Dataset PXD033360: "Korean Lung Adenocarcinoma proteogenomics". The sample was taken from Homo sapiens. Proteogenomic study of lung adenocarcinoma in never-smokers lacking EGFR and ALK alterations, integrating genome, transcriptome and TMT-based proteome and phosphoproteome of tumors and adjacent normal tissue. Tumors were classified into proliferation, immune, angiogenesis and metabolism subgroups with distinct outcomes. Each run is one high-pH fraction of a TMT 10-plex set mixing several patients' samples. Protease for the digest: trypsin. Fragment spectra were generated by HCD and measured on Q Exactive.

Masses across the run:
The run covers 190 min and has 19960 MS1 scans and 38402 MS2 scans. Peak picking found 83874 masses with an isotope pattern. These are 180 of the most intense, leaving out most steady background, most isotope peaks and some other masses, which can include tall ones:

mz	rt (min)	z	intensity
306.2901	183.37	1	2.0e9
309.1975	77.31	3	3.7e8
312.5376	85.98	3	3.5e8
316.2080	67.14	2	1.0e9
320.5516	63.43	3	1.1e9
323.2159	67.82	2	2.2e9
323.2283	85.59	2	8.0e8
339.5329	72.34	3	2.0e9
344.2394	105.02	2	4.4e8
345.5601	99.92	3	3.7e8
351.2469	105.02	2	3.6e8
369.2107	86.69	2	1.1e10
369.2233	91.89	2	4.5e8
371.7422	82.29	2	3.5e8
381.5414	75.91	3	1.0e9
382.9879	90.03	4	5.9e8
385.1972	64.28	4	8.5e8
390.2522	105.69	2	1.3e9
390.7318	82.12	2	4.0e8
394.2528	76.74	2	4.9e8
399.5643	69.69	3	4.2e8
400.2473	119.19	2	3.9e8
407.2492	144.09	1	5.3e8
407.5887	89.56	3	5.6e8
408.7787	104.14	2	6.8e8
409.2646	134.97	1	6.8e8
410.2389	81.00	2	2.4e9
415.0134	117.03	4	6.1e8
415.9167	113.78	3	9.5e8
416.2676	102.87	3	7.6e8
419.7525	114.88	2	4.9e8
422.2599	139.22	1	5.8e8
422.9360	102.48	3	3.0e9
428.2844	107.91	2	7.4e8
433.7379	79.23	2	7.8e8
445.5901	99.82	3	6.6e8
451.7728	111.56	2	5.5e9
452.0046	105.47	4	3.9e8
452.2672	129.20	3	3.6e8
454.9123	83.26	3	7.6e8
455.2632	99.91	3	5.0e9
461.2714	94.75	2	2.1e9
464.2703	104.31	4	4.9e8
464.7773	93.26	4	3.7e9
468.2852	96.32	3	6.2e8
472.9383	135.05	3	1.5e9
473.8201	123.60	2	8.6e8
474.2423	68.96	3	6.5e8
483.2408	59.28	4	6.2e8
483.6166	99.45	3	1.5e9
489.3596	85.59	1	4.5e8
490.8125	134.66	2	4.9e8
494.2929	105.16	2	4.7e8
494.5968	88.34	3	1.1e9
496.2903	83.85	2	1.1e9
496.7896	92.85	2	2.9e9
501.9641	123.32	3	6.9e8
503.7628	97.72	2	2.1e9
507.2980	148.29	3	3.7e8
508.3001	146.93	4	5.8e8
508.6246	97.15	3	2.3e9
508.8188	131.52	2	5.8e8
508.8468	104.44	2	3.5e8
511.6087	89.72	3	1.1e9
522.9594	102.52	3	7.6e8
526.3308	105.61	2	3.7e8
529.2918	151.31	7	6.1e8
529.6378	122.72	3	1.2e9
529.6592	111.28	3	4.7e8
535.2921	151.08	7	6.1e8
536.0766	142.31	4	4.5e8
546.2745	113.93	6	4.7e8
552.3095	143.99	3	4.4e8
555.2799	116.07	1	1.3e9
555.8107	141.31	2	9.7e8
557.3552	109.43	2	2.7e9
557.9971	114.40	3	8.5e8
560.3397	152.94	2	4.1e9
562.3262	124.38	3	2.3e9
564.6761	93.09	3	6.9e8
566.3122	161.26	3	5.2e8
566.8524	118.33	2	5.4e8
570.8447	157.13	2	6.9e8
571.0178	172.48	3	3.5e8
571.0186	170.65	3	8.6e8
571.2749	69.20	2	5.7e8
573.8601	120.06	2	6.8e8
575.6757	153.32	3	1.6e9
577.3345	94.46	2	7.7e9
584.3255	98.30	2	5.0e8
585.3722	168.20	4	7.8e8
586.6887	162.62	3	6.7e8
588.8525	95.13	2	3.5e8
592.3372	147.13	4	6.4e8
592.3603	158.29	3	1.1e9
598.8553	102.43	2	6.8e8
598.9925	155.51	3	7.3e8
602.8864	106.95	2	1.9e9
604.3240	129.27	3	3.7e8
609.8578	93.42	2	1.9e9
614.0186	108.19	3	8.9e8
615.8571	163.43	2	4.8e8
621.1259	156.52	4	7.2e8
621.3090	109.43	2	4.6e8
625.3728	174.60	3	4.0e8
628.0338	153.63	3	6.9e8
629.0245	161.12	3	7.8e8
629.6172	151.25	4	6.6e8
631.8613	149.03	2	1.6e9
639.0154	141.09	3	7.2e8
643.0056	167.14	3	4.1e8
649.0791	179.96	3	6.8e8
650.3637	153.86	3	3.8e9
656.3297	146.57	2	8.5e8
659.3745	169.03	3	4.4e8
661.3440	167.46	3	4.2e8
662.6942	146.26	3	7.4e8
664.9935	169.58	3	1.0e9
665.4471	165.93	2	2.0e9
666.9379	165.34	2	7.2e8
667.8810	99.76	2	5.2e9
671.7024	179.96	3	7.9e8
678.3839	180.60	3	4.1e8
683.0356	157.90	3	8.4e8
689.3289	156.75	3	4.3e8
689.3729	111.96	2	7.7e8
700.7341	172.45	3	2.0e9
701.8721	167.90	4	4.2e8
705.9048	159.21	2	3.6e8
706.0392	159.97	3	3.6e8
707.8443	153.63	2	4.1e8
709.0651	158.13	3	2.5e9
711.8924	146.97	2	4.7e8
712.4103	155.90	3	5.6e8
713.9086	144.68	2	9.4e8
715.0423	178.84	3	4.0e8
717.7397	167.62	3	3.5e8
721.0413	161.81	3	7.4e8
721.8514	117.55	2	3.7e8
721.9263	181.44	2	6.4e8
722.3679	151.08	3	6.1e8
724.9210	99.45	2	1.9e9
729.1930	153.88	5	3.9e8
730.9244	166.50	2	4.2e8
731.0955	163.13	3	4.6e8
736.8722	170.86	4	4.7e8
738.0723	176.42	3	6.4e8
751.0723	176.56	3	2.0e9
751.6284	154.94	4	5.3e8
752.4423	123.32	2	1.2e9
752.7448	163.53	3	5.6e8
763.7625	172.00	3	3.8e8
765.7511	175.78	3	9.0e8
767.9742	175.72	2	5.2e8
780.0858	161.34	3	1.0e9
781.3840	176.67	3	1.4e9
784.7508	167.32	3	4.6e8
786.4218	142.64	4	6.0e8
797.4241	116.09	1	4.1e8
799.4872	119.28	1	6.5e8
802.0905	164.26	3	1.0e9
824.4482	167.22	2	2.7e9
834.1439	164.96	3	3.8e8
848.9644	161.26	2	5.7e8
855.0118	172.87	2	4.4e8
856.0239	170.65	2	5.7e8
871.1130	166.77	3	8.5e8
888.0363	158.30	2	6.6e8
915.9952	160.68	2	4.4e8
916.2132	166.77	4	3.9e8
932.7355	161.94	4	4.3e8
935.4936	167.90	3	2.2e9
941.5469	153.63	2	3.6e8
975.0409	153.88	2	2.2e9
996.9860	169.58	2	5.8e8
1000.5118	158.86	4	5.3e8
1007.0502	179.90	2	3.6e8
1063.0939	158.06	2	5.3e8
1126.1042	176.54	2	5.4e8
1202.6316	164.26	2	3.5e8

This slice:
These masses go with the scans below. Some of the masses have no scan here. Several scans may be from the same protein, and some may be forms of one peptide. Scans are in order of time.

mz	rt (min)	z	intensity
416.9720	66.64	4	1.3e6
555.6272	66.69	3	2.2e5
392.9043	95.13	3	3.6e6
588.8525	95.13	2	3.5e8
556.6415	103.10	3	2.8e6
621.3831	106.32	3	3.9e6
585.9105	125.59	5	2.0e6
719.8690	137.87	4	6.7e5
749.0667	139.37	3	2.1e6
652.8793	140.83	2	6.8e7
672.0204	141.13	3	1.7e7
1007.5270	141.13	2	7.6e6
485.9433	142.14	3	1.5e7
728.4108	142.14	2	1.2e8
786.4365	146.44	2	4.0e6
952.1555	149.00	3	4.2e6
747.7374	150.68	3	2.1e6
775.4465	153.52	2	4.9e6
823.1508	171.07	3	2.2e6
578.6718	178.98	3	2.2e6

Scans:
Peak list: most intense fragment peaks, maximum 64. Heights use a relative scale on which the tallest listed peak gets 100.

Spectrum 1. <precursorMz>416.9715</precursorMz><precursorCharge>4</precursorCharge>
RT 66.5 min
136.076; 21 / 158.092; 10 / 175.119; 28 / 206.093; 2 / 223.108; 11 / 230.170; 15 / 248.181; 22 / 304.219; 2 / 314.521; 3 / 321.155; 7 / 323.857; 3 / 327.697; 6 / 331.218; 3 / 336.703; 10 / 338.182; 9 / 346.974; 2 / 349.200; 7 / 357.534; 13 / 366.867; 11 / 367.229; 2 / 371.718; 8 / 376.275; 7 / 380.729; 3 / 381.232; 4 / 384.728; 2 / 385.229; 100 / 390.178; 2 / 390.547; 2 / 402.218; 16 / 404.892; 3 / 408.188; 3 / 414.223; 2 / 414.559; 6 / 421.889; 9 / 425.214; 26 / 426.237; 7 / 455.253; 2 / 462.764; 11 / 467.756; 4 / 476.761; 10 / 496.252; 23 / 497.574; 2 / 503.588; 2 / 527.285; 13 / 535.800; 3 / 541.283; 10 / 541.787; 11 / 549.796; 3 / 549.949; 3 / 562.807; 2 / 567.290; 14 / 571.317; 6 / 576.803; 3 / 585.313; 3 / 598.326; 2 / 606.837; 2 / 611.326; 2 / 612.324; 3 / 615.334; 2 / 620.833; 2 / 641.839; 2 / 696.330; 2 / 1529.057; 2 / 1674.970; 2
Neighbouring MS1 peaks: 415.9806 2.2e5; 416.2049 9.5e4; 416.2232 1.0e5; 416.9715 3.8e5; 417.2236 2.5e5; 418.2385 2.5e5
Assignment: (tmt)-GDRRPGTEAASYR
Posterior probability: 0.99
Close rivals: none close
From: Centrosomal protein of 170 kDa protein B (CEP170B, Q9Y4F5)
Assigned peaks:
136.076; 21 "immonium Y" / 158.092; 10 "y1-NH3" / 175.119; 28 "y1" / 206.093; 2 "?" / 223.108; 11 "?" / 230.170; 15 "whole tag" / 248.181; 22 "?" / 304.219; 2 "?" / 314.521; 3 "?" / 321.155; 7 "y2-NH3" / 323.857; 3 "?" / 327.697; 6 "?" / 331.218; 3 "?" / 336.703; 10 "?" / 338.182; 9 "y2" / 346.974; 2 "?" / 349.200; 7 "b4-NH3 2+" / 357.534; 13 "?" / 366.867; 11 "b8 3+" / 367.229; 2 "?" / 371.718; 8 "?" / 376.275; 7 "?" / 380.729; 3 "?" / 381.232; 4 "?" / 384.728; 2 "?" / 385.229; 100 "?" / 390.178; 2 "?" / 390.547; 2 "b9 3+" / 402.218; 16 "b2" / 404.892; 3 "?" / 408.188; 3 "y3-NH3" / 414.223; 2 "b10 3+" / 414.559; 6 "?" / 421.889; 9 "y11 3+" / 425.214; 26 "y3" / 426.237; 7 "b6-NH3 2+" / 455.253; 2 "?" / 462.764; 11 "?" / 467.756; 4 "?" / 476.761; 10 "b7-NH3 2+" / 496.252; 23 "y4" / 497.574; 2 "?" / 503.588; 2 "?" / 527.285; 13 "?" / 535.800; 3 "?" / 541.283; 10 "?" / 541.787; 11 "?" / 549.796; 3 "b8 2+" / 549.949; 3 "?" / 562.807; 2 "?" / 567.290; 14 "y5" / 571.317; 6 "?" / 576.803; 3 "b9-NH3 2+" / 585.313; 3 "b9 2+" / 598.326; 2 "?" / 606.837; 2 "?" / 611.326; 2 "?" / 612.324; 3 "b10-NH3 2+" / 615.334; 2 "?" / 620.833; 2 "b10 2+" / 641.839; 2 "?" / 696.330; 2 "y6" / 1529.057; 2 "?" / 1674.970; 2 "?"

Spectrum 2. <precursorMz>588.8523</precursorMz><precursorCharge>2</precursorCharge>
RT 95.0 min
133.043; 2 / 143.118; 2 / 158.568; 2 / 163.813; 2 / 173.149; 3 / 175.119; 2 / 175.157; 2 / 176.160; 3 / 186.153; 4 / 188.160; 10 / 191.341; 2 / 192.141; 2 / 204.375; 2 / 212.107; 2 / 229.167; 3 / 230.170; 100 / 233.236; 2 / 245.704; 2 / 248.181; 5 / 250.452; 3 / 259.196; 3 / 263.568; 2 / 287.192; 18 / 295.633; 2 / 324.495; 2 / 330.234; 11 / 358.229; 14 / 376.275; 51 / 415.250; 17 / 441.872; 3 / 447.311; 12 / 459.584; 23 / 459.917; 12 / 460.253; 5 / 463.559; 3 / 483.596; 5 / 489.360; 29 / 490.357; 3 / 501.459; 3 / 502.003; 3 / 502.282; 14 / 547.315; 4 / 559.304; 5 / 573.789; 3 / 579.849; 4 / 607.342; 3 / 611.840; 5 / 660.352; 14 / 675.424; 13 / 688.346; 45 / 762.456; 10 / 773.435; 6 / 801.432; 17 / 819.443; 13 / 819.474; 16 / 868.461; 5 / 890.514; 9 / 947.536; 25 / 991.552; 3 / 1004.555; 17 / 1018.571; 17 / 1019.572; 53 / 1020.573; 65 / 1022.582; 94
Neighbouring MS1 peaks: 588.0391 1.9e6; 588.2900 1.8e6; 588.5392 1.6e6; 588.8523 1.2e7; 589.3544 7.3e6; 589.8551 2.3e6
Assignment: (tmt)-GAGSGELK(tmt)
Posterior probability: 0.99
Close rivals: none close
From: Filamin-A (FLNA, P21333) (or a close relative)
Assigned peaks:
133.043; 2 "?" / 143.118; 2 "?" / 158.568; 2 "?" / 163.813; 2 "?" / 173.149; 3 "?" / 175.119; 2 "?" / 175.157; 2 "?" / 176.160; 3 "?" / 186.153; 4 "?" / 188.160; 10 "?" / 191.341; 2 "?" / 192.141; 2 "?" / 204.375; 2 "?" / 212.107; 2 "?" / 229.167; 3 "?" / 230.170; 100 "whole tag" / 233.236; 2 "?" / 245.704; 2 "?" / 248.181; 5 "?" / 250.452; 3 "?" / 259.196; 3 "a1" / 263.568; 2 "?" / 287.192; 18 "b1" / 295.633; 2 "?" / 324.495; 2 "?" / 330.234; 11 "a2" / 358.229; 14 "b2" / 376.275; 51 "y1" / 415.250; 17 "b3" / 441.872; 3 "?" / 447.311; 12 "?" / 459.584; 23 "?" / 459.917; 12 "?" / 460.253; 5 "?" / 463.559; 3 "?" / 483.596; 5 "?" / 489.360; 29 "y2" / 490.357; 3 "?" / 501.459; 3 "?" / 502.003; 3 "?" / 502.282; 14 "b4" / 547.315; 4 "?" / 559.304; 5 "b5" / 573.789; 3 "?" / 579.849; 4 "parent-H2O 2+" / 607.342; 3 "?" / 611.840; 5 "?" / 660.352; 14 "a6" / 675.424; 13 "y4" / 688.346; 45 "b6" / 762.456; 10 "y5" / 773.435; 6 "a7" / 801.432; 17 "b7" / 819.443; 13 "?" / 819.474; 16 "y6" / 868.461; 5 "?" / 890.514; 9 "y7" / 947.536; 25 "?" / 991.552; 3 "?" / 1004.555; 17 "?" / 1018.571; 17 "?" / 1019.572; 53 "?" / 1020.573; 65 "?" / 1022.582; 94 "?"

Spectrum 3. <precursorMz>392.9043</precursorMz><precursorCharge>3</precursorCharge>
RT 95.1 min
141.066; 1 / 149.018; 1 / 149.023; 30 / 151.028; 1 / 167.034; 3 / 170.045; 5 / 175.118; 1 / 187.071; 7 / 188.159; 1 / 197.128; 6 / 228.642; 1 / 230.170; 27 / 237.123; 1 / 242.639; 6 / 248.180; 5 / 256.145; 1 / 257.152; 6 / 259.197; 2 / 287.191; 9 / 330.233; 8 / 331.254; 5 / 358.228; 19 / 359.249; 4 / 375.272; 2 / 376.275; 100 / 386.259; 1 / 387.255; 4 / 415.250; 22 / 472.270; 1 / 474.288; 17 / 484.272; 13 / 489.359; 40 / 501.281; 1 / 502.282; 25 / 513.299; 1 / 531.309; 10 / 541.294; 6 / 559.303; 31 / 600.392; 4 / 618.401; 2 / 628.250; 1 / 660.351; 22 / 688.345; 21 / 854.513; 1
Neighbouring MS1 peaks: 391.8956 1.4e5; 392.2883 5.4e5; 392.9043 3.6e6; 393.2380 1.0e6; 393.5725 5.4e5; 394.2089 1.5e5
The same neutral mass as scan 2, at another charge and at about the same time. The peaks in common include scan 2's b1, b2, b3, b4, b5, b6, y1 and y2.
Assignment: (tmt)-GAGSGELK(tmt)
Posterior probability: 0.99
Close rivals: none close
From: Filamin-A (FLNA, P21333) (or a close relative)
Assigned peaks:
141.066; 1 "?" / 149.018; 1 "?" / 149.023; 30 "?" / 151.028; 1 "?" / 167.034; 3 "?" / 170.045; 5 "?" / 175.118; 1 "?" / 187.071; 7 "int. GE" / 188.159; 1 "?" / 197.128; 6 "?" / 228.642; 1 "?" / 230.170; 27 "whole tag" / 237.123; 1 "?" / 242.639; 6 "?" / 248.180; 5 "?" / 256.145; 1 "?" / 257.152; 6 "?" / 259.197; 2 "a1" / 287.191; 9 "b1" / 330.233; 8 "a2" / 331.254; 5 "?" / 358.228; 19 "b2" / 359.249; 4 "y1-NH3" / 375.272; 2 "?" / 376.275; 100 "y1" / 386.259; 1 "?" / 387.255; 4 "a3" / 415.250; 22 "b3" / 472.270; 1 "?" / 474.288; 17 "a4" / 484.272; 13 "b4-H2O" / 489.359; 40 "y2" / 501.281; 1 "?" / 502.282; 25 "b4" / 513.299; 1 "?" / 531.309; 10 "a5" / 541.294; 6 "b5-H2O" / 559.303; 31 "b5" / 600.392; 4 "y3-H2O" / 618.401; 2 "y3" / 628.250; 1 "?" / 660.351; 22 "a6" / 688.345; 21 "b6" / 854.513; 1 "?"

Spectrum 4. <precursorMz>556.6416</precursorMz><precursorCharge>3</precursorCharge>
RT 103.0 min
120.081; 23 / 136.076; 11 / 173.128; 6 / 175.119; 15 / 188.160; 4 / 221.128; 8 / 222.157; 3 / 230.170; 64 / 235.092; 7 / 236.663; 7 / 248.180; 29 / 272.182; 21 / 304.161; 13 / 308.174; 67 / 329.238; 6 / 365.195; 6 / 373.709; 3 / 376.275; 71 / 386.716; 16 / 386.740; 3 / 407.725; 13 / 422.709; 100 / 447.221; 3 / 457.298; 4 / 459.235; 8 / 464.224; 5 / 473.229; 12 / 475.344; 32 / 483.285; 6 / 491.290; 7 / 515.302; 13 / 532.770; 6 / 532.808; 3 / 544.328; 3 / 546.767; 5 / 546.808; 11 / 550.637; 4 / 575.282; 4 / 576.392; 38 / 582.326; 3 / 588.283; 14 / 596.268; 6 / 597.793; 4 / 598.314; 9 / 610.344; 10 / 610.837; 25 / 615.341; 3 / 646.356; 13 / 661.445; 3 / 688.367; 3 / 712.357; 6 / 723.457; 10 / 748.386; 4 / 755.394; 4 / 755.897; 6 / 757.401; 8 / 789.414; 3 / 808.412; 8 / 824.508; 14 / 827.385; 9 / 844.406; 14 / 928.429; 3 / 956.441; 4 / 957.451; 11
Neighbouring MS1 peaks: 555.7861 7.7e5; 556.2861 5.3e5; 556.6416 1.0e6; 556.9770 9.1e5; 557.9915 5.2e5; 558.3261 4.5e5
Assignment: (tmt)-RNDNDTFTVK(tmt)
Posterior probability: 0.99
Close rivals: none close
From: Filamin-A (FLNA, P21333)
Assigned peaks:
120.081; 23 "immonium F" / 136.076; 11 "?" / 173.128; 6 "?" / 175.119; 15 "?" / 188.160; 4 "?" / 221.128; 8 "?" / 222.157; 3 "?" / 230.170; 64 "whole tag" / 235.092; 7 "?" / 236.663; 7 "?" / 248.180; 29 "?" / 272.182; 21 "?" / 304.161; 13 "?" / 308.174; 67 "b3 2+" / 329.238; 6 "?" / 365.195; 6 "b4 2+" / 373.709; 3 "?" / 376.275; 71 "y1" / 386.716; 16 "?" / 386.740; 3 "?" / 407.725; 13 "?" / 422.709; 100 "b5 2+" / 447.221; 3 "?" / 457.298; 4 "?" / 459.235; 8 "?" / 464.224; 5 "b6-H2O 2+" / 473.229; 12 "b6 2+" / 475.344; 32 "y2" / 483.285; 6 "b2-NH3" / 491.290; 7 "?" / 515.302; 13 "?" / 532.770; 6 "?" / 532.808; 3 "?" / 544.328; 3 "?" / 546.767; 5 "b7 2+" / 546.808; 11 "?" / 550.637; 4 "parent-H2O 3+" / 575.282; 4 "?" / 576.392; 38 "y3" / 582.326; 3 "?" / 588.283; 14 "b8-H2O 2+" / 596.268; 6 "?" / 597.793; 4 "?" / 598.314; 9 "b3-NH3" / 610.344; 10 "?" / 610.837; 25 "?" / 615.341; 3 "b3" / 646.356; 13 "?" / 661.445; 3 "?" / 688.367; 3 "?" / 712.357; 6 "b4-NH3" / 723.457; 10 "y4" / 748.386; 4 "?" / 755.394; 4 "?" / 755.897; 6 "?" / 757.401; 8 "?" / 789.414; 3 "?" / 808.412; 8 "?" / 824.508; 14 "y5" / 827.385; 9 "b5-NH3" / 844.406; 14 "b5" / 928.429; 3 "b6-NH3" / 956.441; 4 "?" / 957.451; 11 "?"

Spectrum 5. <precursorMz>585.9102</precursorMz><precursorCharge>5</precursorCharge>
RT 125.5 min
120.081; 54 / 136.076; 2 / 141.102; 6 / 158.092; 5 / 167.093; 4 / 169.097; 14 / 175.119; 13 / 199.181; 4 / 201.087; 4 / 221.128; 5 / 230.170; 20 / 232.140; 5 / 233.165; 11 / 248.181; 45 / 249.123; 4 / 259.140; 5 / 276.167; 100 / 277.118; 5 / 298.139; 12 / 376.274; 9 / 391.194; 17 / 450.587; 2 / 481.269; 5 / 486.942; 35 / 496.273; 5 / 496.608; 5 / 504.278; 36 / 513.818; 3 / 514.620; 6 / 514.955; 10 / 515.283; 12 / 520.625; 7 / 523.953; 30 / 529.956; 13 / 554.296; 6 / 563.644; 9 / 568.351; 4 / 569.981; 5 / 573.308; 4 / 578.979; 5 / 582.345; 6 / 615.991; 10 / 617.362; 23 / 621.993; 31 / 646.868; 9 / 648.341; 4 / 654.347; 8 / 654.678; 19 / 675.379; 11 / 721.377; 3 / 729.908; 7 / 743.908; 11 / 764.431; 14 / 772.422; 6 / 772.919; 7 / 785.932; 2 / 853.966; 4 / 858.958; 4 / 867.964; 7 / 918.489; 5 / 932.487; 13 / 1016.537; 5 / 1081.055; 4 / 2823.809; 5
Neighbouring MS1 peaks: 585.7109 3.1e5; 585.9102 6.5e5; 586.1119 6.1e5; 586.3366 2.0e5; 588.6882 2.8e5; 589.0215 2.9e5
Assignment: (tmt)-VRVSGQGLHEGHTFEPAEFIIDTR isolated at M+1
Posterior probability: 0.99
Close rivals: none close
From: Filamin-A (FLNA, P21333)
Assigned peaks:
120.081; 54 "immonium F" / 136.076; 2 "?" / 141.102; 6 "int. PA-CO" / 158.092; 5 "y1-NH3" / 167.093; 4 "?" / 169.097; 14 "int. PA" / 175.119; 13 "y1" / 199.181; 4 "?" / 201.087; 4 "int. AE" / 221.128; 5 "int. TF-CO" / 230.170; 20 "whole tag" / 232.140; 5 "?" / 233.165; 11 "?" / 248.181; 45 "?" / 249.123; 4 "int. TF" / 259.140; 5 "y2-NH3" / 276.167; 100 "y2" / 277.118; 5 "int. FE" / 298.139; 12 "int. EPA" / 376.274; 9 "?" / 391.194; 17 "y3" / 450.587; 2 "b11 3+" / 481.269; 5 "?" / 486.942; 35 "?" / 496.273; 5 "b12 3+" / 496.608; 5 "b12 3+ iso1" / 504.278; 36 "y4" / 513.818; 3 "b8 2+" / 514.620; 6 "?" / 514.955; 10 "?" / 515.283; 12 "?" / 520.625; 7 "?" / 523.953; 30 "?" / 529.956; 13 "b13 3+" / 554.296; 6 "?" / 563.644; 9 "?" / 568.351; 4 "?" / 569.981; 5 "?" / 573.308; 4 "?" / 578.979; 5 "b14 3+" / 582.345; 6 "b9 2+" / 615.991; 10 "?" / 617.362; 23 "y5" / 621.993; 31 "b15 3+" / 646.868; 9 "b10 2+" / 648.341; 4 "?" / 654.347; 8 "b16 3+" / 654.678; 19 "b16 3+ iso1" / 675.379; 11 "b11 2+" / 721.377; 3 "?" / 729.908; 7 "?" / 743.908; 11 "b12 2+" / 764.431; 14 "y6" / 772.422; 6 "?" / 772.919; 7 "?" / 785.932; 2 "?" / 853.966; 4 "?" / 858.958; 4 "b14-H2O 2+" / 867.964; 7 "b14 2+" / 918.489; 5 "?" / 932.487; 13 "b15 2+" / 1016.537; 5 "b17 2+" / 1081.055; 4 "b18 2+" / 2823.809; 5 "?"

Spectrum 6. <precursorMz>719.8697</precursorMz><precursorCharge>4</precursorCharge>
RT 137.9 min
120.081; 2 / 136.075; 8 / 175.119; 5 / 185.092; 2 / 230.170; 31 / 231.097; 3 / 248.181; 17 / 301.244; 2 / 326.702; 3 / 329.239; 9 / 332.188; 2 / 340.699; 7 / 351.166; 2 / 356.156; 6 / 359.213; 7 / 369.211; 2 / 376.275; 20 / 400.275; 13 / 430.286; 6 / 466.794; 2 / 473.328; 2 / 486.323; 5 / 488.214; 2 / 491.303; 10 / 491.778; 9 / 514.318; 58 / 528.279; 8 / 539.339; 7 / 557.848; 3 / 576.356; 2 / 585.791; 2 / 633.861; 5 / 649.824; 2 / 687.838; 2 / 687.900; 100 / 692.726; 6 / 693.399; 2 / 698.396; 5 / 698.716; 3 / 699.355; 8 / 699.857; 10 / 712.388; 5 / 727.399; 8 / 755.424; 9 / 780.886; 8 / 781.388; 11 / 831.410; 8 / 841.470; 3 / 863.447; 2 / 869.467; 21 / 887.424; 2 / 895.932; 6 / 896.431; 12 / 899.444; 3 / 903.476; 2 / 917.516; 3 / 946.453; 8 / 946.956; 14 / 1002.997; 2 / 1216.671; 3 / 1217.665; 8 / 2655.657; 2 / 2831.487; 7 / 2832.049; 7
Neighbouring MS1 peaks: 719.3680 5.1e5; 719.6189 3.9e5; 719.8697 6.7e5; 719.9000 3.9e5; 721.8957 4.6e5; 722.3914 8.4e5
Assignment: (tmt)-VANPSGNLTETYVQDRGDGMYK(tmt) isolated at M+3
Posterior probability: 0.99
Close rivals: none close
From: Filamin-A (FLNA, P21333)
Assigned peaks:
120.081; 2 "?" / 136.075; 8 "immonium Y" / 175.119; 5 "?" / 185.092; 2 "int. PS" / 230.170; 31 "whole tag" / 231.097; 3 "int. TE" / 248.181; 17 "?" / 301.244; 2 "a1" / 326.702; 3 "?" / 329.239; 9 "b1" / 332.188; 2 "?" / 340.699; 7 "?" / 351.166; 2 "?" / 356.156; 6 "int. NPSG" / 359.213; 7 "?" / 369.211; 2 "?" / 376.275; 20 "y1" / 400.275; 13 "b2" / 430.286; 6 "?" / 466.794; 2 "?" / 473.328; 2 "?" / 486.323; 5 "a3" / 488.214; 2 "?" / 491.303; 10 "?" / 491.778; 9 "?" / 514.318; 58 "b3" / 528.279; 8 "y7 2+" / 539.339; 7 "y2" / 557.848; 3 "?" / 576.356; 2 "?" / 585.791; 2 "y8 2+" / 633.861; 5 "?" / 649.824; 2 "y9 2+" / 687.838; 2 "?" / 687.900; 100 "?" / 692.726; 6 "?" / 693.399; 2 "?" / 698.396; 5 "b5" / 698.716; 3 "?" / 699.355; 8 "y10 2+" / 699.857; 10 "y10 2+ iso1" / 712.388; 5 "?" / 727.399; 8 "y4" / 755.424; 9 "b6" / 780.886; 8 "y11 2+" / 781.388; 11 "y11 2+ iso1" / 831.410; 8 "y12 2+" / 841.470; 3 "a7" / 863.447; 2 "?" / 869.467; 21 "b7" / 887.424; 2 "y13-NH3 2+" / 895.932; 6 "y13 2+" / 896.431; 12 "y13 2+ iso1" / 899.444; 3 "y6" / 903.476; 2 "?" / 917.516; 3 "?" / 946.453; 8 "y14 2+" / 946.956; 14 "y14 2+ iso1" / 1002.997; 2 "y15 2+" / 1216.671; 3 "?" / 1217.665; 8 "?" / 2655.657; 2 "?" / 2831.487; 7 "?" / 2832.049; 7 "?"

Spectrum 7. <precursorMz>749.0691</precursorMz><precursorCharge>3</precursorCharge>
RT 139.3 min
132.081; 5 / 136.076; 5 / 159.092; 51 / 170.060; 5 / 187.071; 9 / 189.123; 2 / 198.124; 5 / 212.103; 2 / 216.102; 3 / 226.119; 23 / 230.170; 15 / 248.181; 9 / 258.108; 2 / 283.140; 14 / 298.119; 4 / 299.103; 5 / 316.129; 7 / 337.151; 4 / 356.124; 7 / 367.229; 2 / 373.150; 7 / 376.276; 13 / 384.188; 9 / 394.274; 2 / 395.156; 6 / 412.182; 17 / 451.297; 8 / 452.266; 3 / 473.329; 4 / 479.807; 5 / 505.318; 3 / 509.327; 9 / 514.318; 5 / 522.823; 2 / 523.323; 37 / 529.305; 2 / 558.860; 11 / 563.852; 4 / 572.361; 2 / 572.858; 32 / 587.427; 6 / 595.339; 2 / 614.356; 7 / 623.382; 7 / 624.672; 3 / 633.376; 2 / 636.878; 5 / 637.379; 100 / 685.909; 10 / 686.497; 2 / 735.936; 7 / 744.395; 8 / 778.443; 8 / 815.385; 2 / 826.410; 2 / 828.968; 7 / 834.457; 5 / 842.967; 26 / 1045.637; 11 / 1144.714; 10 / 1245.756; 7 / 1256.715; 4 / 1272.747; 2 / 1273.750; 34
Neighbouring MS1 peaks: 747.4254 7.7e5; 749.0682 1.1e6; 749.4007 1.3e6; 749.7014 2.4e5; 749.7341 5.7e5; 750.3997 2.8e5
Assignment: (tmt)-K(tmt)VTNGSVEPQGEWEGAV
Posterior probability: 0.99
Close rivals: none close
From: Protein GPR107 (GPR107, Q5VW38)
Assigned peaks:
132.081; 5 "?" / 136.076; 5 "?" / 159.092; 51 "immonium W" / 170.060; 5 "?" / 187.071; 9 "int. GE" / 189.123; 2 "y2" / 198.124; 5 "int. PQ-CO" / 212.103; 2 "?" / 216.102; 3 "?" / 226.119; 23 "int. PQ" / 230.170; 15 "whole tag" / 248.181; 9 "?" / 258.108; 2 "int. EGA" / 283.140; 14 "int. PQG" / 298.119; 4 "int. EW-H2O" / 299.103; 5 "?" / 316.129; 7 "int. EW" / 337.151; 4 "?" / 356.124; 7 "?" / 367.229; 2 "?" / 373.150; 7 "int. GEW" / 376.276; 13 "?" / 384.188; 9 "?" / 394.274; 2 "b3 2+" / 395.156; 6 "?" / 412.182; 17 "int. EPQG" / 451.297; 8 "b4 2+" / 452.266; 3 "?" / 473.329; 4 "?" / 479.807; 5 "b5 2+" / 505.318; 3 "?" / 509.327; 9 "?" / 514.318; 5 "b6-H2O 2+" / 522.823; 2 "?" / 523.323; 37 "b6 2+" / 529.305; 2 "?" / 558.860; 11 "?" / 563.852; 4 "b7-H2O 2+" / 572.361; 2 "?" / 572.858; 32 "b7 2+" / 587.427; 6 "b1" / 595.339; 2 "?" / 614.356; 7 "?" / 623.382; 7 "?" / 624.672; 3 "?" / 633.376; 2 "?" / 636.878; 5 "?" / 637.379; 100 "b8 2+" / 685.909; 10 "b9 2+" / 686.497; 2 "b2" / 735.936; 7 "?" / 744.395; 8 "?" / 778.443; 8 "b11 2+" / 815.385; 2 "?" / 826.410; 2 "?" / 828.968; 7 "?" / 834.457; 5 "b12-NH3 2+" / 842.967; 26 "b12 2+" / 1045.637; 11 "b6" / 1144.714; 10 "b7" / 1245.756; 7 "a8" / 1256.715; 4 "b8-NH3" / 1272.747; 2 "?" / 1273.750; 34 "b8"

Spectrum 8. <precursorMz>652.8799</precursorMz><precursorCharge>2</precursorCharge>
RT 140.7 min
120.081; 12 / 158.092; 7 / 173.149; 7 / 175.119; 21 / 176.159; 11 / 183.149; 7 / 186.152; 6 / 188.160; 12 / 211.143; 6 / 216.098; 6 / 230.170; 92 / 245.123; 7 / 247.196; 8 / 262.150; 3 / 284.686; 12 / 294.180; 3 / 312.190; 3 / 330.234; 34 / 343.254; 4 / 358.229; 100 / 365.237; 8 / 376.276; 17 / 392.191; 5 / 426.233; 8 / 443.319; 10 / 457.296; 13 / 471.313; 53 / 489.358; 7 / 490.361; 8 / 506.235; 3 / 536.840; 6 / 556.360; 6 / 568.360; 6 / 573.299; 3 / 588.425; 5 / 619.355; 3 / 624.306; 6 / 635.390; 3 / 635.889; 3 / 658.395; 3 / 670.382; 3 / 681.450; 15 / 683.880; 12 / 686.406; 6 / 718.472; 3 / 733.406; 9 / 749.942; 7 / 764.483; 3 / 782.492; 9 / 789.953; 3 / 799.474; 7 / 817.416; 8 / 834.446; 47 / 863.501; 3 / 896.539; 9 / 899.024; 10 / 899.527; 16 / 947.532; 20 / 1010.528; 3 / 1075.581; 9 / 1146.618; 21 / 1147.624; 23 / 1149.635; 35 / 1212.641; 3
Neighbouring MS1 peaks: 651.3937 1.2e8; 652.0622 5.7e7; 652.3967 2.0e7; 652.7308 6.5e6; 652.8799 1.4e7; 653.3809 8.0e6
Assignment: (tmt)-QLPITNFSR
Posterior probability: 0.99
Close rivals: none close
From: Filamin-A (FLNA, P21333)
Assigned peaks:
120.081; 12 "immonium F" / 158.092; 7 "y1-NH3" / 173.149; 7 "?" / 175.119; 21 "y1" / 176.159; 11 "?" / 183.149; 7 "int. LP-CO" / 186.152; 6 "?" / 188.160; 12 "?" / 211.143; 6 "int. LP" / 216.098; 6 "int. TN" / 230.170; 92 "whole tag" / 245.123; 7 "y2-NH3" / 247.196; 8 "?" / 262.150; 3 "y2" / 284.686; 12 "?" / 294.180; 3 "int. PIT-H2O" / 312.190; 3 "int. PIT" / 330.234; 34 "a1" / 343.254; 4 "?" / 358.229; 100 "b1" / 365.237; 8 "?" / 376.276; 17 "?" / 392.191; 5 "y3-NH3" / 426.233; 8 "int. PITN" / 443.319; 10 "a2" / 457.296; 13 "?" / 471.313; 53 "b2" / 489.358; 7 "?" / 490.361; 8 "?" / 506.235; 3 "y4-NH3" / 536.840; 6 "?" / 556.360; 6 "?" / 568.360; 6 "b3" / 573.299; 3 "int. PITNF" / 588.425; 5 "?" / 619.355; 3 "?" / 624.306; 6 "y5" / 635.390; 3 "?" / 635.889; 3 "?" / 658.395; 3 "?" / 670.382; 3 "?" / 681.450; 15 "b4" / 683.880; 12 "?" / 686.406; 6 "?" / 718.472; 3 "?" / 733.406; 9 "?" / 749.942; 7 "?" / 764.483; 3 "b5-H2O" / 782.492; 9 "b5" / 789.953; 3 "?" / 799.474; 7 "?" / 817.416; 8 "y7-NH3" / 834.446; 47 "y7" / 863.501; 3 "?" / 896.539; 9 "b6" / 899.024; 10 "?" / 899.527; 16 "?" / 947.532; 20 "y8" / 1010.528; 3 "?" / 1075.581; 9 "?" / 1146.618; 21 "?" / 1147.624; 23 "?" / 1149.635; 35 "?" / 1212.641; 3 "?"

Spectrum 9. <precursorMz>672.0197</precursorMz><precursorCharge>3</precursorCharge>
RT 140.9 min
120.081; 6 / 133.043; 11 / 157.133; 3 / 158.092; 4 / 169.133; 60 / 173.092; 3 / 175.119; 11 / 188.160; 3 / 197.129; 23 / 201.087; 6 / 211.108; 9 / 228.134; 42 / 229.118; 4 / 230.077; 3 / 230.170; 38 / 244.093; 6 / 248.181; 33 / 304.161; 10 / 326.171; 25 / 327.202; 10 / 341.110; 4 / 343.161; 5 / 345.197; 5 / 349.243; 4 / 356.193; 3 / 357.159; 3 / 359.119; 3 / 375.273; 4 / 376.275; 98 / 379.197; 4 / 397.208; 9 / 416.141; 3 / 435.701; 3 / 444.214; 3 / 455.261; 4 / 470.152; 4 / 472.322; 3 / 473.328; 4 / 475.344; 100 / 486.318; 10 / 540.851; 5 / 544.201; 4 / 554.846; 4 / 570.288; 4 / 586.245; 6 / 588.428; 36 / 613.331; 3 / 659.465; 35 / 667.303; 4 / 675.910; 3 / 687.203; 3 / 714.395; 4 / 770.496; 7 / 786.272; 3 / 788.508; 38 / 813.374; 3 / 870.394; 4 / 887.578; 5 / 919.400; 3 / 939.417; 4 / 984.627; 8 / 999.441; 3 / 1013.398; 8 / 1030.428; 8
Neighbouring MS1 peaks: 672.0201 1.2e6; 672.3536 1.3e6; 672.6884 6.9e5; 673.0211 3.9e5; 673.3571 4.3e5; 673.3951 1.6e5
Assignment: VQVQDNEGC(cam)PVEALVK(tmt)
Posterior probability: 0.99
Close rivals: none close
From: Filamin-A (FLNA, P21333)
Assigned peaks:
120.081; 6 "?" / 133.043; 11 "immonium C(cam)" / 157.133; 3 "?" / 158.092; 4 "?" / 169.133; 60 "int. PV-CO" / 173.092; 3 "int. EA-CO" / 175.119; 11 "?" / 188.160; 3 "?" / 197.129; 23 "int. PV" / 201.087; 6 "int. EA" / 211.108; 9 "b2-NH3" / 228.134; 42 "b2" / 229.118; 4 "int. VE" / 230.077; 3 "int. DN" / 230.170; 38 "whole tag" / 244.093; 6 "int. QD" / 248.181; 33 "?" / 304.161; 10 "?" / 326.171; 25 "int. PVE" / 327.202; 10 "b3" / 341.110; 4 "int. DNE-H2O" / 343.161; 5 "int. VQD" / 345.197; 5 "?" / 349.243; 4 "?" / 356.193; 3 "int. QVQ" / 357.159; 3 "int. C(cam)PV" / 359.119; 3 "int. DNE" / 375.273; 4 "?" / 376.275; 98 "y1" / 379.197; 4 "?" / 397.208; 9 "int. PVEA" / 416.141; 3 "int. DNEG" / 435.701; 3 "?" / 444.214; 3 "?" / 455.261; 4 "b4" / 470.152; 4 "?" / 472.322; 3 "?" / 473.328; 4 "?" / 475.344; 100 "y2" / 486.318; 10 "?" / 540.851; 5 "?" / 544.201; 4 "?" / 554.846; 4 "?" / 570.288; 4 "b5" / 586.245; 6 "?" / 588.428; 36 "y3" / 613.331; 3 "?" / 659.465; 35 "y4" / 667.303; 4 "b6-NH3" / 675.910; 3 "?" / 687.203; 3 "?" / 714.395; 4 "?" / 770.496; 7 "y5-H2O" / 786.272; 3 "?" / 788.508; 38 "y5" / 813.374; 3 "b7" / 870.394; 4 "b8" / 887.578; 5 "y6" / 919.400; 3 "?" / 939.417; 4 "?" / 984.627; 8 "y7" / 999.441; 3 "?" / 1013.398; 8 "b9-NH3" / 1030.428; 8 "b9"

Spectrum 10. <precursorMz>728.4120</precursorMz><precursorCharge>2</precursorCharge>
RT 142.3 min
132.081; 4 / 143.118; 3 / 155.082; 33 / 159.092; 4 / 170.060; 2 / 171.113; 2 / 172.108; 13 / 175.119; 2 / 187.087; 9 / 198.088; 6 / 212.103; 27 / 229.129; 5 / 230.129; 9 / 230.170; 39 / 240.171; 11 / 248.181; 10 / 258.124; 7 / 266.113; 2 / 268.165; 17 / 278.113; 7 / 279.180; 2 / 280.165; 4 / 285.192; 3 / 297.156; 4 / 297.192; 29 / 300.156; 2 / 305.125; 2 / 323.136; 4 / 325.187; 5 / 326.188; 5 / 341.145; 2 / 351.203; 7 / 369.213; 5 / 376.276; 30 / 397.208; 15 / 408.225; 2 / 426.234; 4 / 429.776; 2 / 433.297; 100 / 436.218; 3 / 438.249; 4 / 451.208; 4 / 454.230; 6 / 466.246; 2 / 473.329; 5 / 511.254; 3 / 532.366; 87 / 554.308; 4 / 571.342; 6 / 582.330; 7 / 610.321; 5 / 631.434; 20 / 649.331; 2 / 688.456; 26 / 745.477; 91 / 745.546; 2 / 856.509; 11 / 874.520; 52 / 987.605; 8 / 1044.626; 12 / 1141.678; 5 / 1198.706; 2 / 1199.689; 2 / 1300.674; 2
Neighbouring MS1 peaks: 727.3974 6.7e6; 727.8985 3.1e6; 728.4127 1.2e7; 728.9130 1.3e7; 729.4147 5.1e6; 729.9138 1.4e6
Assignment: AWGPGLEGGVVGK(tmt)
Posterior probability: 0.99
Close rivals: none close
From: Filamin-A (FLNA, P21333)
Assigned peaks:
132.081; 4 "?" / 143.118; 3 "int. GL-CO" / 155.082; 33 "int. GP" / 159.092; 4 "immonium W" / 170.060; 2 "?" / 171.113; 2 "int. GL" / 172.108; 13 "?" / 175.119; 2 "?" / 187.087; 9 "?" / 198.088; 6 "?" / 212.103; 27 "int. GPG" / 229.129; 5 "?" / 230.129; 9 "a2" / 230.170; 39 "whole tag" / 240.171; 11 "?" / 248.181; 10 "?" / 258.124; 7 "b2" / 266.113; 2 "?" / 268.165; 17 "int. PGL" / 278.113; 7 "?" / 279.180; 2 "?" / 280.165; 4 "?" / 285.192; 3 "?" / 297.156; 4 "?" / 297.192; 29 "?" / 300.156; 2 "int. GLE" / 305.125; 2 "?" / 323.136; 4 "?" / 325.187; 5 "int. GPGL" / 326.188; 5 "?" / 341.145; 2 "?" / 351.203; 7 "?" / 369.213; 5 "?" / 376.276; 30 "y1" / 397.208; 15 "int. PGLE" / 408.225; 2 "?" / 426.234; 4 "?" / 429.776; 2 "?" / 433.297; 100 "y2" / 436.218; 3 "?" / 438.249; 4 "?" / 451.208; 4 "b5-H2O" / 454.230; 6 "int. PGLEG" / 466.246; 2 "?" / 473.329; 5 "?" / 511.254; 3 "int. PGLEGG" / 532.366; 87 "y3" / 554.308; 4 "?" / 571.342; 6 "y10 2+" / 582.330; 7 "?" / 610.321; 5 "?" / 631.434; 20 "y4" / 649.331; 2 "?" / 688.456; 26 "y5" / 745.477; 91 "y6" / 745.546; 2 "?" / 856.509; 11 "y7-H2O" / 874.520; 52 "y7" / 987.605; 8 "y8" / 1044.626; 12 "y9" / 1141.678; 5 "y10" / 1198.706; 2 "y11" / 1199.689; 2 "?" / 1300.674; 2 "?"

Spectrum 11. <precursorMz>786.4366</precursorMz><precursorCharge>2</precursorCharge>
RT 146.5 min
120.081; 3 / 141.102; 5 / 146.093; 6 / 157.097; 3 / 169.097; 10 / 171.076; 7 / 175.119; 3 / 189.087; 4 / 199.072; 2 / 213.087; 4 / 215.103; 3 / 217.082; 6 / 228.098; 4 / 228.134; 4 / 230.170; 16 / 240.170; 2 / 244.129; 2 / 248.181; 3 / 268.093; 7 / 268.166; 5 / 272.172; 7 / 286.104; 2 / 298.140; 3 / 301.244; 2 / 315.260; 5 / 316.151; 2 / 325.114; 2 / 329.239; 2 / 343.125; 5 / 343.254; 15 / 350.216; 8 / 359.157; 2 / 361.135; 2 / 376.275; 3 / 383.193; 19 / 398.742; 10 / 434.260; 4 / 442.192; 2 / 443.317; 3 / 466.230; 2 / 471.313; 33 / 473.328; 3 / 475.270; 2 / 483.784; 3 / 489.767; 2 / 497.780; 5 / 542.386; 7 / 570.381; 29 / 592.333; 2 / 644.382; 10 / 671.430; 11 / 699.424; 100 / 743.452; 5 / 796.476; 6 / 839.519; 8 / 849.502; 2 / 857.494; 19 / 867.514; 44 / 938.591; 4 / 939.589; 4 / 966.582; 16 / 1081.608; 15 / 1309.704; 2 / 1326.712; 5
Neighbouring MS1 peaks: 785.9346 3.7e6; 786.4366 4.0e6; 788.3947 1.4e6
Assignment: (tmt)-LQVEPAVDTSGVQ
Posterior probability: 0.90
Close rivals: none close
From: Filamin-A (FLNA, P21333)
Assigned peaks:
120.081; 3 "?" / 141.102; 5 "int. PA-CO" / 146.093; 6 "?" / 157.097; 3 "int. GV" / 169.097; 10 "int. PA" / 171.076; 7 "int. TS-H2O" / 175.119; 3 "?" / 189.087; 4 "int. TS" / 199.072; 2 "int. DT-H2O" / 213.087; 4 "?" / 215.103; 3 "int. VD" / 217.082; 6 "int. DT" / 228.098; 4 "?" / 228.134; 4 "y2-H2O" / 230.170; 16 "whole tag" / 240.170; 2 "?" / 244.129; 2 "int. SGV" / 248.181; 3 "?" / 268.093; 7 "?" / 268.166; 5 "int. PAV" / 272.172; 7 "?" / 286.104; 2 "?" / 298.140; 3 "int. EPA" / 301.244; 2 "?" / 315.260; 5 "a1" / 316.151; 2 "int. VDT" / 325.114; 2 "?" / 329.239; 2 "?" / 343.125; 5 "?" / 343.254; 15 "b1" / 350.216; 8 "?" / 359.157; 2 "?" / 361.135; 2 "int. DTSG" / 376.275; 3 "?" / 383.193; 19 "int. PAVD" / 398.742; 10 "?" / 434.260; 4 "?" / 442.192; 2 "?" / 443.317; 3 "a2" / 466.230; 2 "?" / 471.313; 33 "b2" / 473.328; 3 "?" / 475.270; 2 "?" / 483.784; 3 "?" / 489.767; 2 "?" / 497.780; 5 "?" / 542.386; 7 "a3" / 570.381; 29 "b3" / 592.333; 2 "?" / 644.382; 10 "?" / 671.430; 11 "a4" / 699.424; 100 "b4" / 743.452; 5 "?" / 796.476; 6 "b5" / 839.519; 8 "a6" / 849.502; 2 "b6-H2O" / 857.494; 19 "?" / 867.514; 44 "b6" / 938.591; 4 "a7" / 939.589; 4 "a7 iso1" / 966.582; 16 "b7" / 1081.608; 15 "b8" / 1309.704; 2 "?" / 1326.712; 5 "b11"

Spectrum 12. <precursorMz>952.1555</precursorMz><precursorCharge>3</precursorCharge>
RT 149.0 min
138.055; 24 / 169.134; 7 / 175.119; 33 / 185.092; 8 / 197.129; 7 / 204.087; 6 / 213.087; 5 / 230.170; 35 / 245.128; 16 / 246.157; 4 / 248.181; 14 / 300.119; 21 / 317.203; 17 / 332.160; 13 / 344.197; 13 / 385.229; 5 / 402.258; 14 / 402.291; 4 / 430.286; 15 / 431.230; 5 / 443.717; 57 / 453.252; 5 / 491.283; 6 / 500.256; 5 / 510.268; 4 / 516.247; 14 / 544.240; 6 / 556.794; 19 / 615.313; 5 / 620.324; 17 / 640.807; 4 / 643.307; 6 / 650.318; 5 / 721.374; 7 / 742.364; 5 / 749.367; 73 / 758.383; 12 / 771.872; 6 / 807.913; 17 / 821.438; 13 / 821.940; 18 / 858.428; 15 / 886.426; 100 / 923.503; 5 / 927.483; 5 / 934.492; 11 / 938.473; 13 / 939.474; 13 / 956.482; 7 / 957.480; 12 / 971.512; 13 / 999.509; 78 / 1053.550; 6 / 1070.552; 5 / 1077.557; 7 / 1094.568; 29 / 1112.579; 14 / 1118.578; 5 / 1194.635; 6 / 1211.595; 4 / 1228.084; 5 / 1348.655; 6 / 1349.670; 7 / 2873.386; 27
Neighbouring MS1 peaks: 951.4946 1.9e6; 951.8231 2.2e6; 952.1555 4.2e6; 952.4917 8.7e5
Assignment: (tmt)-FNEEHIPDSPFVVPVASPSGDARR isolated at M+2
Posterior probability: 0.90
Close rivals: none close
From: Filamin-A (FLNA, P21333)
Assigned peaks:
138.055; 24 "?" / 169.134; 7 "int. VP-CO" / 175.119; 33 "y1" / 185.092; 8 "int. SP" / 197.129; 7 "int. VP" / 204.087; 6 "?" / 213.087; 5 "int. PD" / 230.170; 35 "whole tag" / 245.128; 16 "int. PF" / 246.157; 4 "?" / 248.181; 14 "?" / 300.119; 21 "int. PDS" / 317.203; 17 "?" / 332.160; 13 "int. SPF" / 344.197; 13 "int. PFV" / 385.229; 5 "y3-NH3" / 402.258; 14 "y3" / 402.291; 4 "?" / 430.286; 15 "?" / 431.230; 5 "int. SPFV" / 443.717; 57 "b5 2+" / 453.252; 5 "?" / 491.283; 6 "b2" / 500.256; 5 "b6 2+" / 510.268; 4 "?" / 516.247; 14 "?" / 544.240; 6 "int. PDSPF" / 556.794; 19 "y11 2+" / 615.313; 5 "?" / 620.324; 17 "b3" / 640.807; 4 "b9-H2O 2+" / 643.307; 6 "int. PDSPFV" / 650.318; 5 "?" / 721.374; 7 "a4" / 742.364; 5 "?" / 749.367; 73 "b4" / 758.383; 12 "y7" / 771.872; 6 "b11 2+" / 807.913; 17 "?" / 821.438; 13 "y16 2+" / 821.940; 18 "y16 2+ iso1" / 858.428; 15 "a5" / 886.426; 100 "b5" / 923.503; 5 "?" / 927.483; 5 "y18 2+" / 934.492; 11 "?" / 938.473; 13 "?" / 939.474; 13 "?" / 956.482; 7 "?" / 957.480; 12 "?" / 971.512; 13 "a6" / 999.509; 78 "b6" / 1053.550; 6 "?" / 1070.552; 5 "?" / 1077.557; 7 "?" / 1094.568; 29 "y11-H2O" / 1112.579; 14 "y11" / 1118.578; 5 "?" / 1194.635; 6 "y12-NH3" / 1211.595; 4 "b8" / 1228.084; 5 "?" / 1348.655; 6 "?" / 1349.670; 7 "?" / 2873.386; 27 "?"

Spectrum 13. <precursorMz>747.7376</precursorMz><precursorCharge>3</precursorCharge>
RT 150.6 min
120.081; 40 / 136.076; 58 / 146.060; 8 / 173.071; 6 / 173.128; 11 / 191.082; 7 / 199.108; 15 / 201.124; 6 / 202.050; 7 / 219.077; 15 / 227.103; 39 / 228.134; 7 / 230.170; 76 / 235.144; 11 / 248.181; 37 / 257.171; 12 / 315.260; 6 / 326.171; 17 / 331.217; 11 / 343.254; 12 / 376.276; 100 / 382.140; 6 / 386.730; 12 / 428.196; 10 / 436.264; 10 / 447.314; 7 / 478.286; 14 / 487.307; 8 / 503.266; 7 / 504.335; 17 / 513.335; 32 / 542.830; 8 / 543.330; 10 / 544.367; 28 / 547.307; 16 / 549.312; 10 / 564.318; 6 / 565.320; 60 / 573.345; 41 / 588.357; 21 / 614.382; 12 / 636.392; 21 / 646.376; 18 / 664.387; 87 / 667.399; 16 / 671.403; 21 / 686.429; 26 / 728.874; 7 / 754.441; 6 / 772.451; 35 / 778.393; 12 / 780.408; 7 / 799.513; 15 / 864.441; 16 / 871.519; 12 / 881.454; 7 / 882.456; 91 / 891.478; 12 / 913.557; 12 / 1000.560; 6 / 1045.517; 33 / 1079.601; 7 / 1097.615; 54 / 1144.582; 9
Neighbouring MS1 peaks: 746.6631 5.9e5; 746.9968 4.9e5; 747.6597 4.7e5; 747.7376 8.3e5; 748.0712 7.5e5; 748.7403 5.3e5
Assignment: (tmt)-TFSVW(diox)YVPEVTGTHK(tmt)
Posterior probability: 0.90
Close rivals: none close
From: Filamin-A (FLNA, P21333)
Assigned peaks:
120.081; 40 "immonium F" / 136.076; 58 "immonium Y" / 146.060; 8 "?" / 173.071; 6 "?" / 173.128; 11 "int. VT-CO" / 191.082; 7 "?" / 199.108; 15 "int. PE-CO" / 201.124; 6 "int. VT" / 202.050; 7 "?" / 219.077; 15 "?" / 227.103; 39 "int. PE" / 228.134; 7 "?" / 230.170; 76 "whole tag" / 235.144; 11 "?" / 248.181; 37 "?" / 257.171; 12 "y2 2+" / 315.260; 6 "?" / 326.171; 17 "int. VPE" / 331.217; 11 "b1" / 343.254; 12 "?" / 376.276; 100 "y1" / 382.140; 6 "int. W(diox)Y" / 386.730; 12 "y5 2+" / 428.196; 10 "?" / 436.264; 10 "y6 2+" / 447.314; 7 "?" / 478.286; 14 "b2" / 487.307; 8 "?" / 503.266; 7 "?" / 504.335; 17 "?" / 513.335; 32 "y2" / 542.830; 8 "?" / 543.330; 10 "?" / 544.367; 28 "?" / 547.307; 16 "b3-H2O" / 549.312; 10 "y8 2+" / 564.318; 6 "?" / 565.320; 60 "b3" / 573.345; 41 "?" / 588.357; 21 "?" / 614.382; 12 "y3" / 636.392; 21 "a4" / 646.376; 18 "b4-H2O" / 664.387; 87 "b4" / 667.399; 16 "?" / 671.403; 21 "y4" / 686.429; 26 "?" / 728.874; 7 "?" / 754.441; 6 "y5-H2O" / 772.451; 35 "y5" / 778.393; 12 "?" / 780.408; 7 "y11-H2O 2+" / 799.513; 15 "?" / 864.441; 16 "b5-H2O" / 871.519; 12 "y6" / 881.454; 7 "?" / 882.456; 91 "b5" / 891.478; 12 "?" / 913.557; 12 "?" / 1000.560; 6 "y7" / 1045.517; 33 "b6" / 1079.601; 7 "y8-H2O" / 1097.615; 54 "y8" / 1144.582; 9 "b7"

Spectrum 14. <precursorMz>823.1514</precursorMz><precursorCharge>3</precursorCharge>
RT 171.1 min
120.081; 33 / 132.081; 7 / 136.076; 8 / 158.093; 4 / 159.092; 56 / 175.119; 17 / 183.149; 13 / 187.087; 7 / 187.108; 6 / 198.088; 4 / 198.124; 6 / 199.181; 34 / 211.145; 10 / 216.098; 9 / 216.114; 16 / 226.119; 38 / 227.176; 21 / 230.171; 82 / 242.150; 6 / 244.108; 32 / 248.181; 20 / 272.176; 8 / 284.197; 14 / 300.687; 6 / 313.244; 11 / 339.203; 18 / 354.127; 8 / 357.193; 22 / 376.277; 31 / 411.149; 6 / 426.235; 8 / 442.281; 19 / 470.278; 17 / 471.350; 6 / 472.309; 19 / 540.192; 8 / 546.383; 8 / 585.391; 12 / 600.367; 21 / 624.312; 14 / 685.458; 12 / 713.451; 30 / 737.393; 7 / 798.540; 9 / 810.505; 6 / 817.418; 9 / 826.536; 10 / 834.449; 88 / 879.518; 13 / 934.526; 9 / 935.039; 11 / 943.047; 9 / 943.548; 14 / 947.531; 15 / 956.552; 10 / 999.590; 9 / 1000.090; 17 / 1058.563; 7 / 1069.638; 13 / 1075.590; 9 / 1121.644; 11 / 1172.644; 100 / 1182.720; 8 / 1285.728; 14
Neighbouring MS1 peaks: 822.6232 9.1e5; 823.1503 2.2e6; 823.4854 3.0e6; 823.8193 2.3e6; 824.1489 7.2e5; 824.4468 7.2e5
Compared with scan 8, this peptide measures about 1162.69 Da heavier. The peaks in common include that scan's y1, y5, y7 and y8.
Assignment: LLGWIQNK(tmt)LPQLPITNFSR
Posterior probability: 0.99
Close rivals: none close
From: Filamin-A (FLNA, P21333)
Assigned peaks:
120.081; 33 "immonium F" / 132.081; 7 "?" / 136.076; 8 "?" / 158.093; 4 "y1-NH3" / 159.092; 56 "immonium W" / 175.119; 17 "y1" / 183.149; 13 "int. LP-CO" / 187.087; 7 "?" / 187.108; 6 "?" / 198.088; 4 "int. TN-H2O" / 198.124; 6 "int. PQ-CO" / 199.181; 34 "a2" / 211.145; 10 "int. LP" / 216.098; 9 "int. TN" / 216.114; 16 "int. GW-CO" / 226.119; 38 "int. PQ" / 227.176; 21 "b2" / 230.171; 82 "whole tag" / 242.150; 6 "int. IQ" / 244.108; 32 "int. GW" / 248.181; 20 "?" / 272.176; 8 "?" / 284.197; 14 "b3" / 300.687; 6 "?" / 313.244; 11 "?" / 339.203; 18 "int. LPQ" / 354.127; 8 "?" / 357.193; 22 "int. LGW" / 376.277; 31 "?" / 411.149; 6 "?" / 426.235; 8 "int. PITN" / 442.281; 19 "a4" / 470.278; 17 "b4" / 471.350; 6 "int. K(tmt)L" / 472.309; 19 "int. NK(tmt)" / 540.192; 8 "?" / 546.383; 8 "?" / 585.391; 12 "int. NK(tmt)L" / 600.367; 21 "int. QNK(tmt)" / 624.312; 14 "y5" / 685.458; 12 "?" / 713.451; 30 "int. IQNK(tmt)" / 737.393; 7 "y6" / 798.540; 9 "?" / 810.505; 6 "?" / 817.418; 9 "y7-NH3" / 826.536; 10 "?" / 834.449; 88 "y7" / 879.518; 13 "?" / 934.526; 9 "y14-NH3 2+" / 935.039; 11 "?" / 943.047; 9 "y14 2+" / 943.548; 14 "y14 2+ iso1" / 947.531; 15 "y8" / 956.552; 10 "?" / 999.590; 9 "y15 2+" / 1000.090; 17 "y15 2+ iso1" / 1058.563; 7 "y9-NH3" / 1069.638; 13 "?" / 1075.590; 9 "y9" / 1121.644; 11 "?" / 1172.644; 100 "y10" / 1182.720; 8 "b8" / 1285.728; 14 "y11"

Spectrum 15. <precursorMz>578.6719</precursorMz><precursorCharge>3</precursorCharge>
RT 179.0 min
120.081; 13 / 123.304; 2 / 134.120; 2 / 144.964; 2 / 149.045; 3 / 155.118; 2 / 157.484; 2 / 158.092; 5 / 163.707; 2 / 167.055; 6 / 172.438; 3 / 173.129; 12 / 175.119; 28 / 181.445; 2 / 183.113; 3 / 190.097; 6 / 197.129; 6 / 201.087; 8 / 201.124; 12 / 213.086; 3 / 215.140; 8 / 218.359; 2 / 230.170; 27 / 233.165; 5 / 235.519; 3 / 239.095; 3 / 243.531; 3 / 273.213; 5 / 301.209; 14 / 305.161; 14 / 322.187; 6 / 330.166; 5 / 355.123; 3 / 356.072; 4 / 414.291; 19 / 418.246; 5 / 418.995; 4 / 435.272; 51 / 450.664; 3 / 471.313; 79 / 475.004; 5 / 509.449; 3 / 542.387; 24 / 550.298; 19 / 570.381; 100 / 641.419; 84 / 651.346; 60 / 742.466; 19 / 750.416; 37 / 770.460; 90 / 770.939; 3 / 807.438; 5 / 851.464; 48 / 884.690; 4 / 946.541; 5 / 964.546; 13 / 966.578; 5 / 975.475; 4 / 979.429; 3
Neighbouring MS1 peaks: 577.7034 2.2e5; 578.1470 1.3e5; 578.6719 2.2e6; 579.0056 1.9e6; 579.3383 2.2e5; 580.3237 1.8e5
Assignment: (tmt)-ALGVAELTVTDLFR
Posterior probability: 0.99
Close rivals: none close
From: Lysophosphatidylcholine acyltransferase 1 (LPCAT1, Q8NF37)
Assigned peaks:
120.081; 13 "immonium F" / 123.304; 2 "?" / 134.120; 2 "?" / 144.964; 2 "?" / 149.045; 3 "?" / 155.118; 2 "?" / 157.484; 2 "?" / 158.092; 5 "y1-NH3" / 163.707; 2 "?" / 167.055; 6 "?" / 172.438; 3 "?" / 173.129; 12 "int. TV-CO" / 175.119; 28 "y1" / 181.445; 2 "?" / 183.113; 3 "int. TV-H2O" / 190.097; 6 "?" / 197.129; 6 "int. LT-H2O" / 201.087; 8 "int. AE" / 201.124; 12 "int. TV" / 213.086; 3 "?" / 215.140; 8 "int. LT" / 218.359; 2 "?" / 230.170; 27 "whole tag" / 233.165; 5 "?" / 235.519; 3 "?" / 239.095; 3 "?" / 243.531; 3 "?" / 273.213; 5 "a1" / 301.209; 14 "b1" / 305.161; 14 "y2-NH3" / 322.187; 6 "y2" / 330.166; 5 "int. TDL" / 355.123; 3 "?" / 356.072; 4 "?" / 414.291; 19 "b2" / 418.246; 5 "y3-NH3" / 418.995; 4 "?" / 435.272; 51 "y3" / 450.664; 3 "?" / 471.313; 79 "b3" / 475.004; 5 "?" / 509.449; 3 "?" / 542.387; 24 "a4" / 550.298; 19 "y4" / 570.381; 100 "b4" / 641.419; 84 "b5" / 651.346; 60 "y5" / 742.466; 19 "a6" / 750.416; 37 "y6" / 770.460; 90 "b6" / 770.939; 3 "?" / 807.438; 5 "?" / 851.464; 48 "y7" / 884.690; 4 "?" / 946.541; 5 "y8-H2O" / 964.546; 13 "y8" / 966.578; 5 "b8-H2O" / 975.475; 4 "?" / 979.429; 3 "?"

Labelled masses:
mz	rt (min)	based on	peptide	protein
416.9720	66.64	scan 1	(tmt)-GDRRPGTEAASYR	CEP170B
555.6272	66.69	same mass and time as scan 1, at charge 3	(tmt)-GDRRPGTEAASYR	CEP170B
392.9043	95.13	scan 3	(tmt)-GAGSGELK(tmt)	FLNA (or a close relative)
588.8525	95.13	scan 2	(tmt)-GAGSGELK(tmt)	FLNA (or a close relative)
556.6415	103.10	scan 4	(tmt)-RNDNDTFTVK(tmt)	FLNA
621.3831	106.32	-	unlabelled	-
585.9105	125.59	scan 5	(tmt)-VRVSGQGLHEGHTFEPAEFIIDTR isolated at M+1	FLNA
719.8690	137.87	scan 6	(tmt)-VANPSGNLTETYVQDRGDGMYK(tmt) isolated at M+3	FLNA
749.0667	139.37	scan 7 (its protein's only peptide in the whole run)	(tmt)-K(tmt)VTNGSVEPQGEWEGAV	GPR107 (rests on one peptide)
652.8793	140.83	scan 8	(tmt)-QLPITNFSR	FLNA
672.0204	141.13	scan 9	VQVQDNEGC(cam)PVEALVK(tmt)	FLNA
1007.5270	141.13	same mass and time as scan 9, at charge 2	VQVQDNEGC(cam)PVEALVK(tmt)	FLNA
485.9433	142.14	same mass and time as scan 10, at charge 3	AWGPGLEGGVVGK(tmt)	FLNA
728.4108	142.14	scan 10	AWGPGLEGGVVGK(tmt)	FLNA
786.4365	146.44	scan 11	(tmt)-LQVEPAVDTSGVQ	FLNA
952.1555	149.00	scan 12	(tmt)-FNEEHIPDSPFVVPVASPSGDARR isolated at M+2	FLNA
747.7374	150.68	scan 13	(tmt)-TFSVW(diox)YVPEVTGTHK(tmt)	FLNA
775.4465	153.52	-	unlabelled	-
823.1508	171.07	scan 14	LLGWIQNK(tmt)LPQLPITNFSR	FLNA
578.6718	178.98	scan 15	(tmt)-ALGVAELTVTDLFR	LPCAT1

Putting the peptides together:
- Scans 2, 3, 4, 5, 6, 8, 9, 10, 11, 12, 13 and 14: 11 peptides of Filamin-A (FLNA, P21333). These scans cover residues 172-190, 341-355, 509-516, 581-593, 709-724, 828-837, 1247-1259, 1297-1318, 2050-2073 and 2311-2334 of its 2647 residues. 1 of the peptides could also come from a close relative.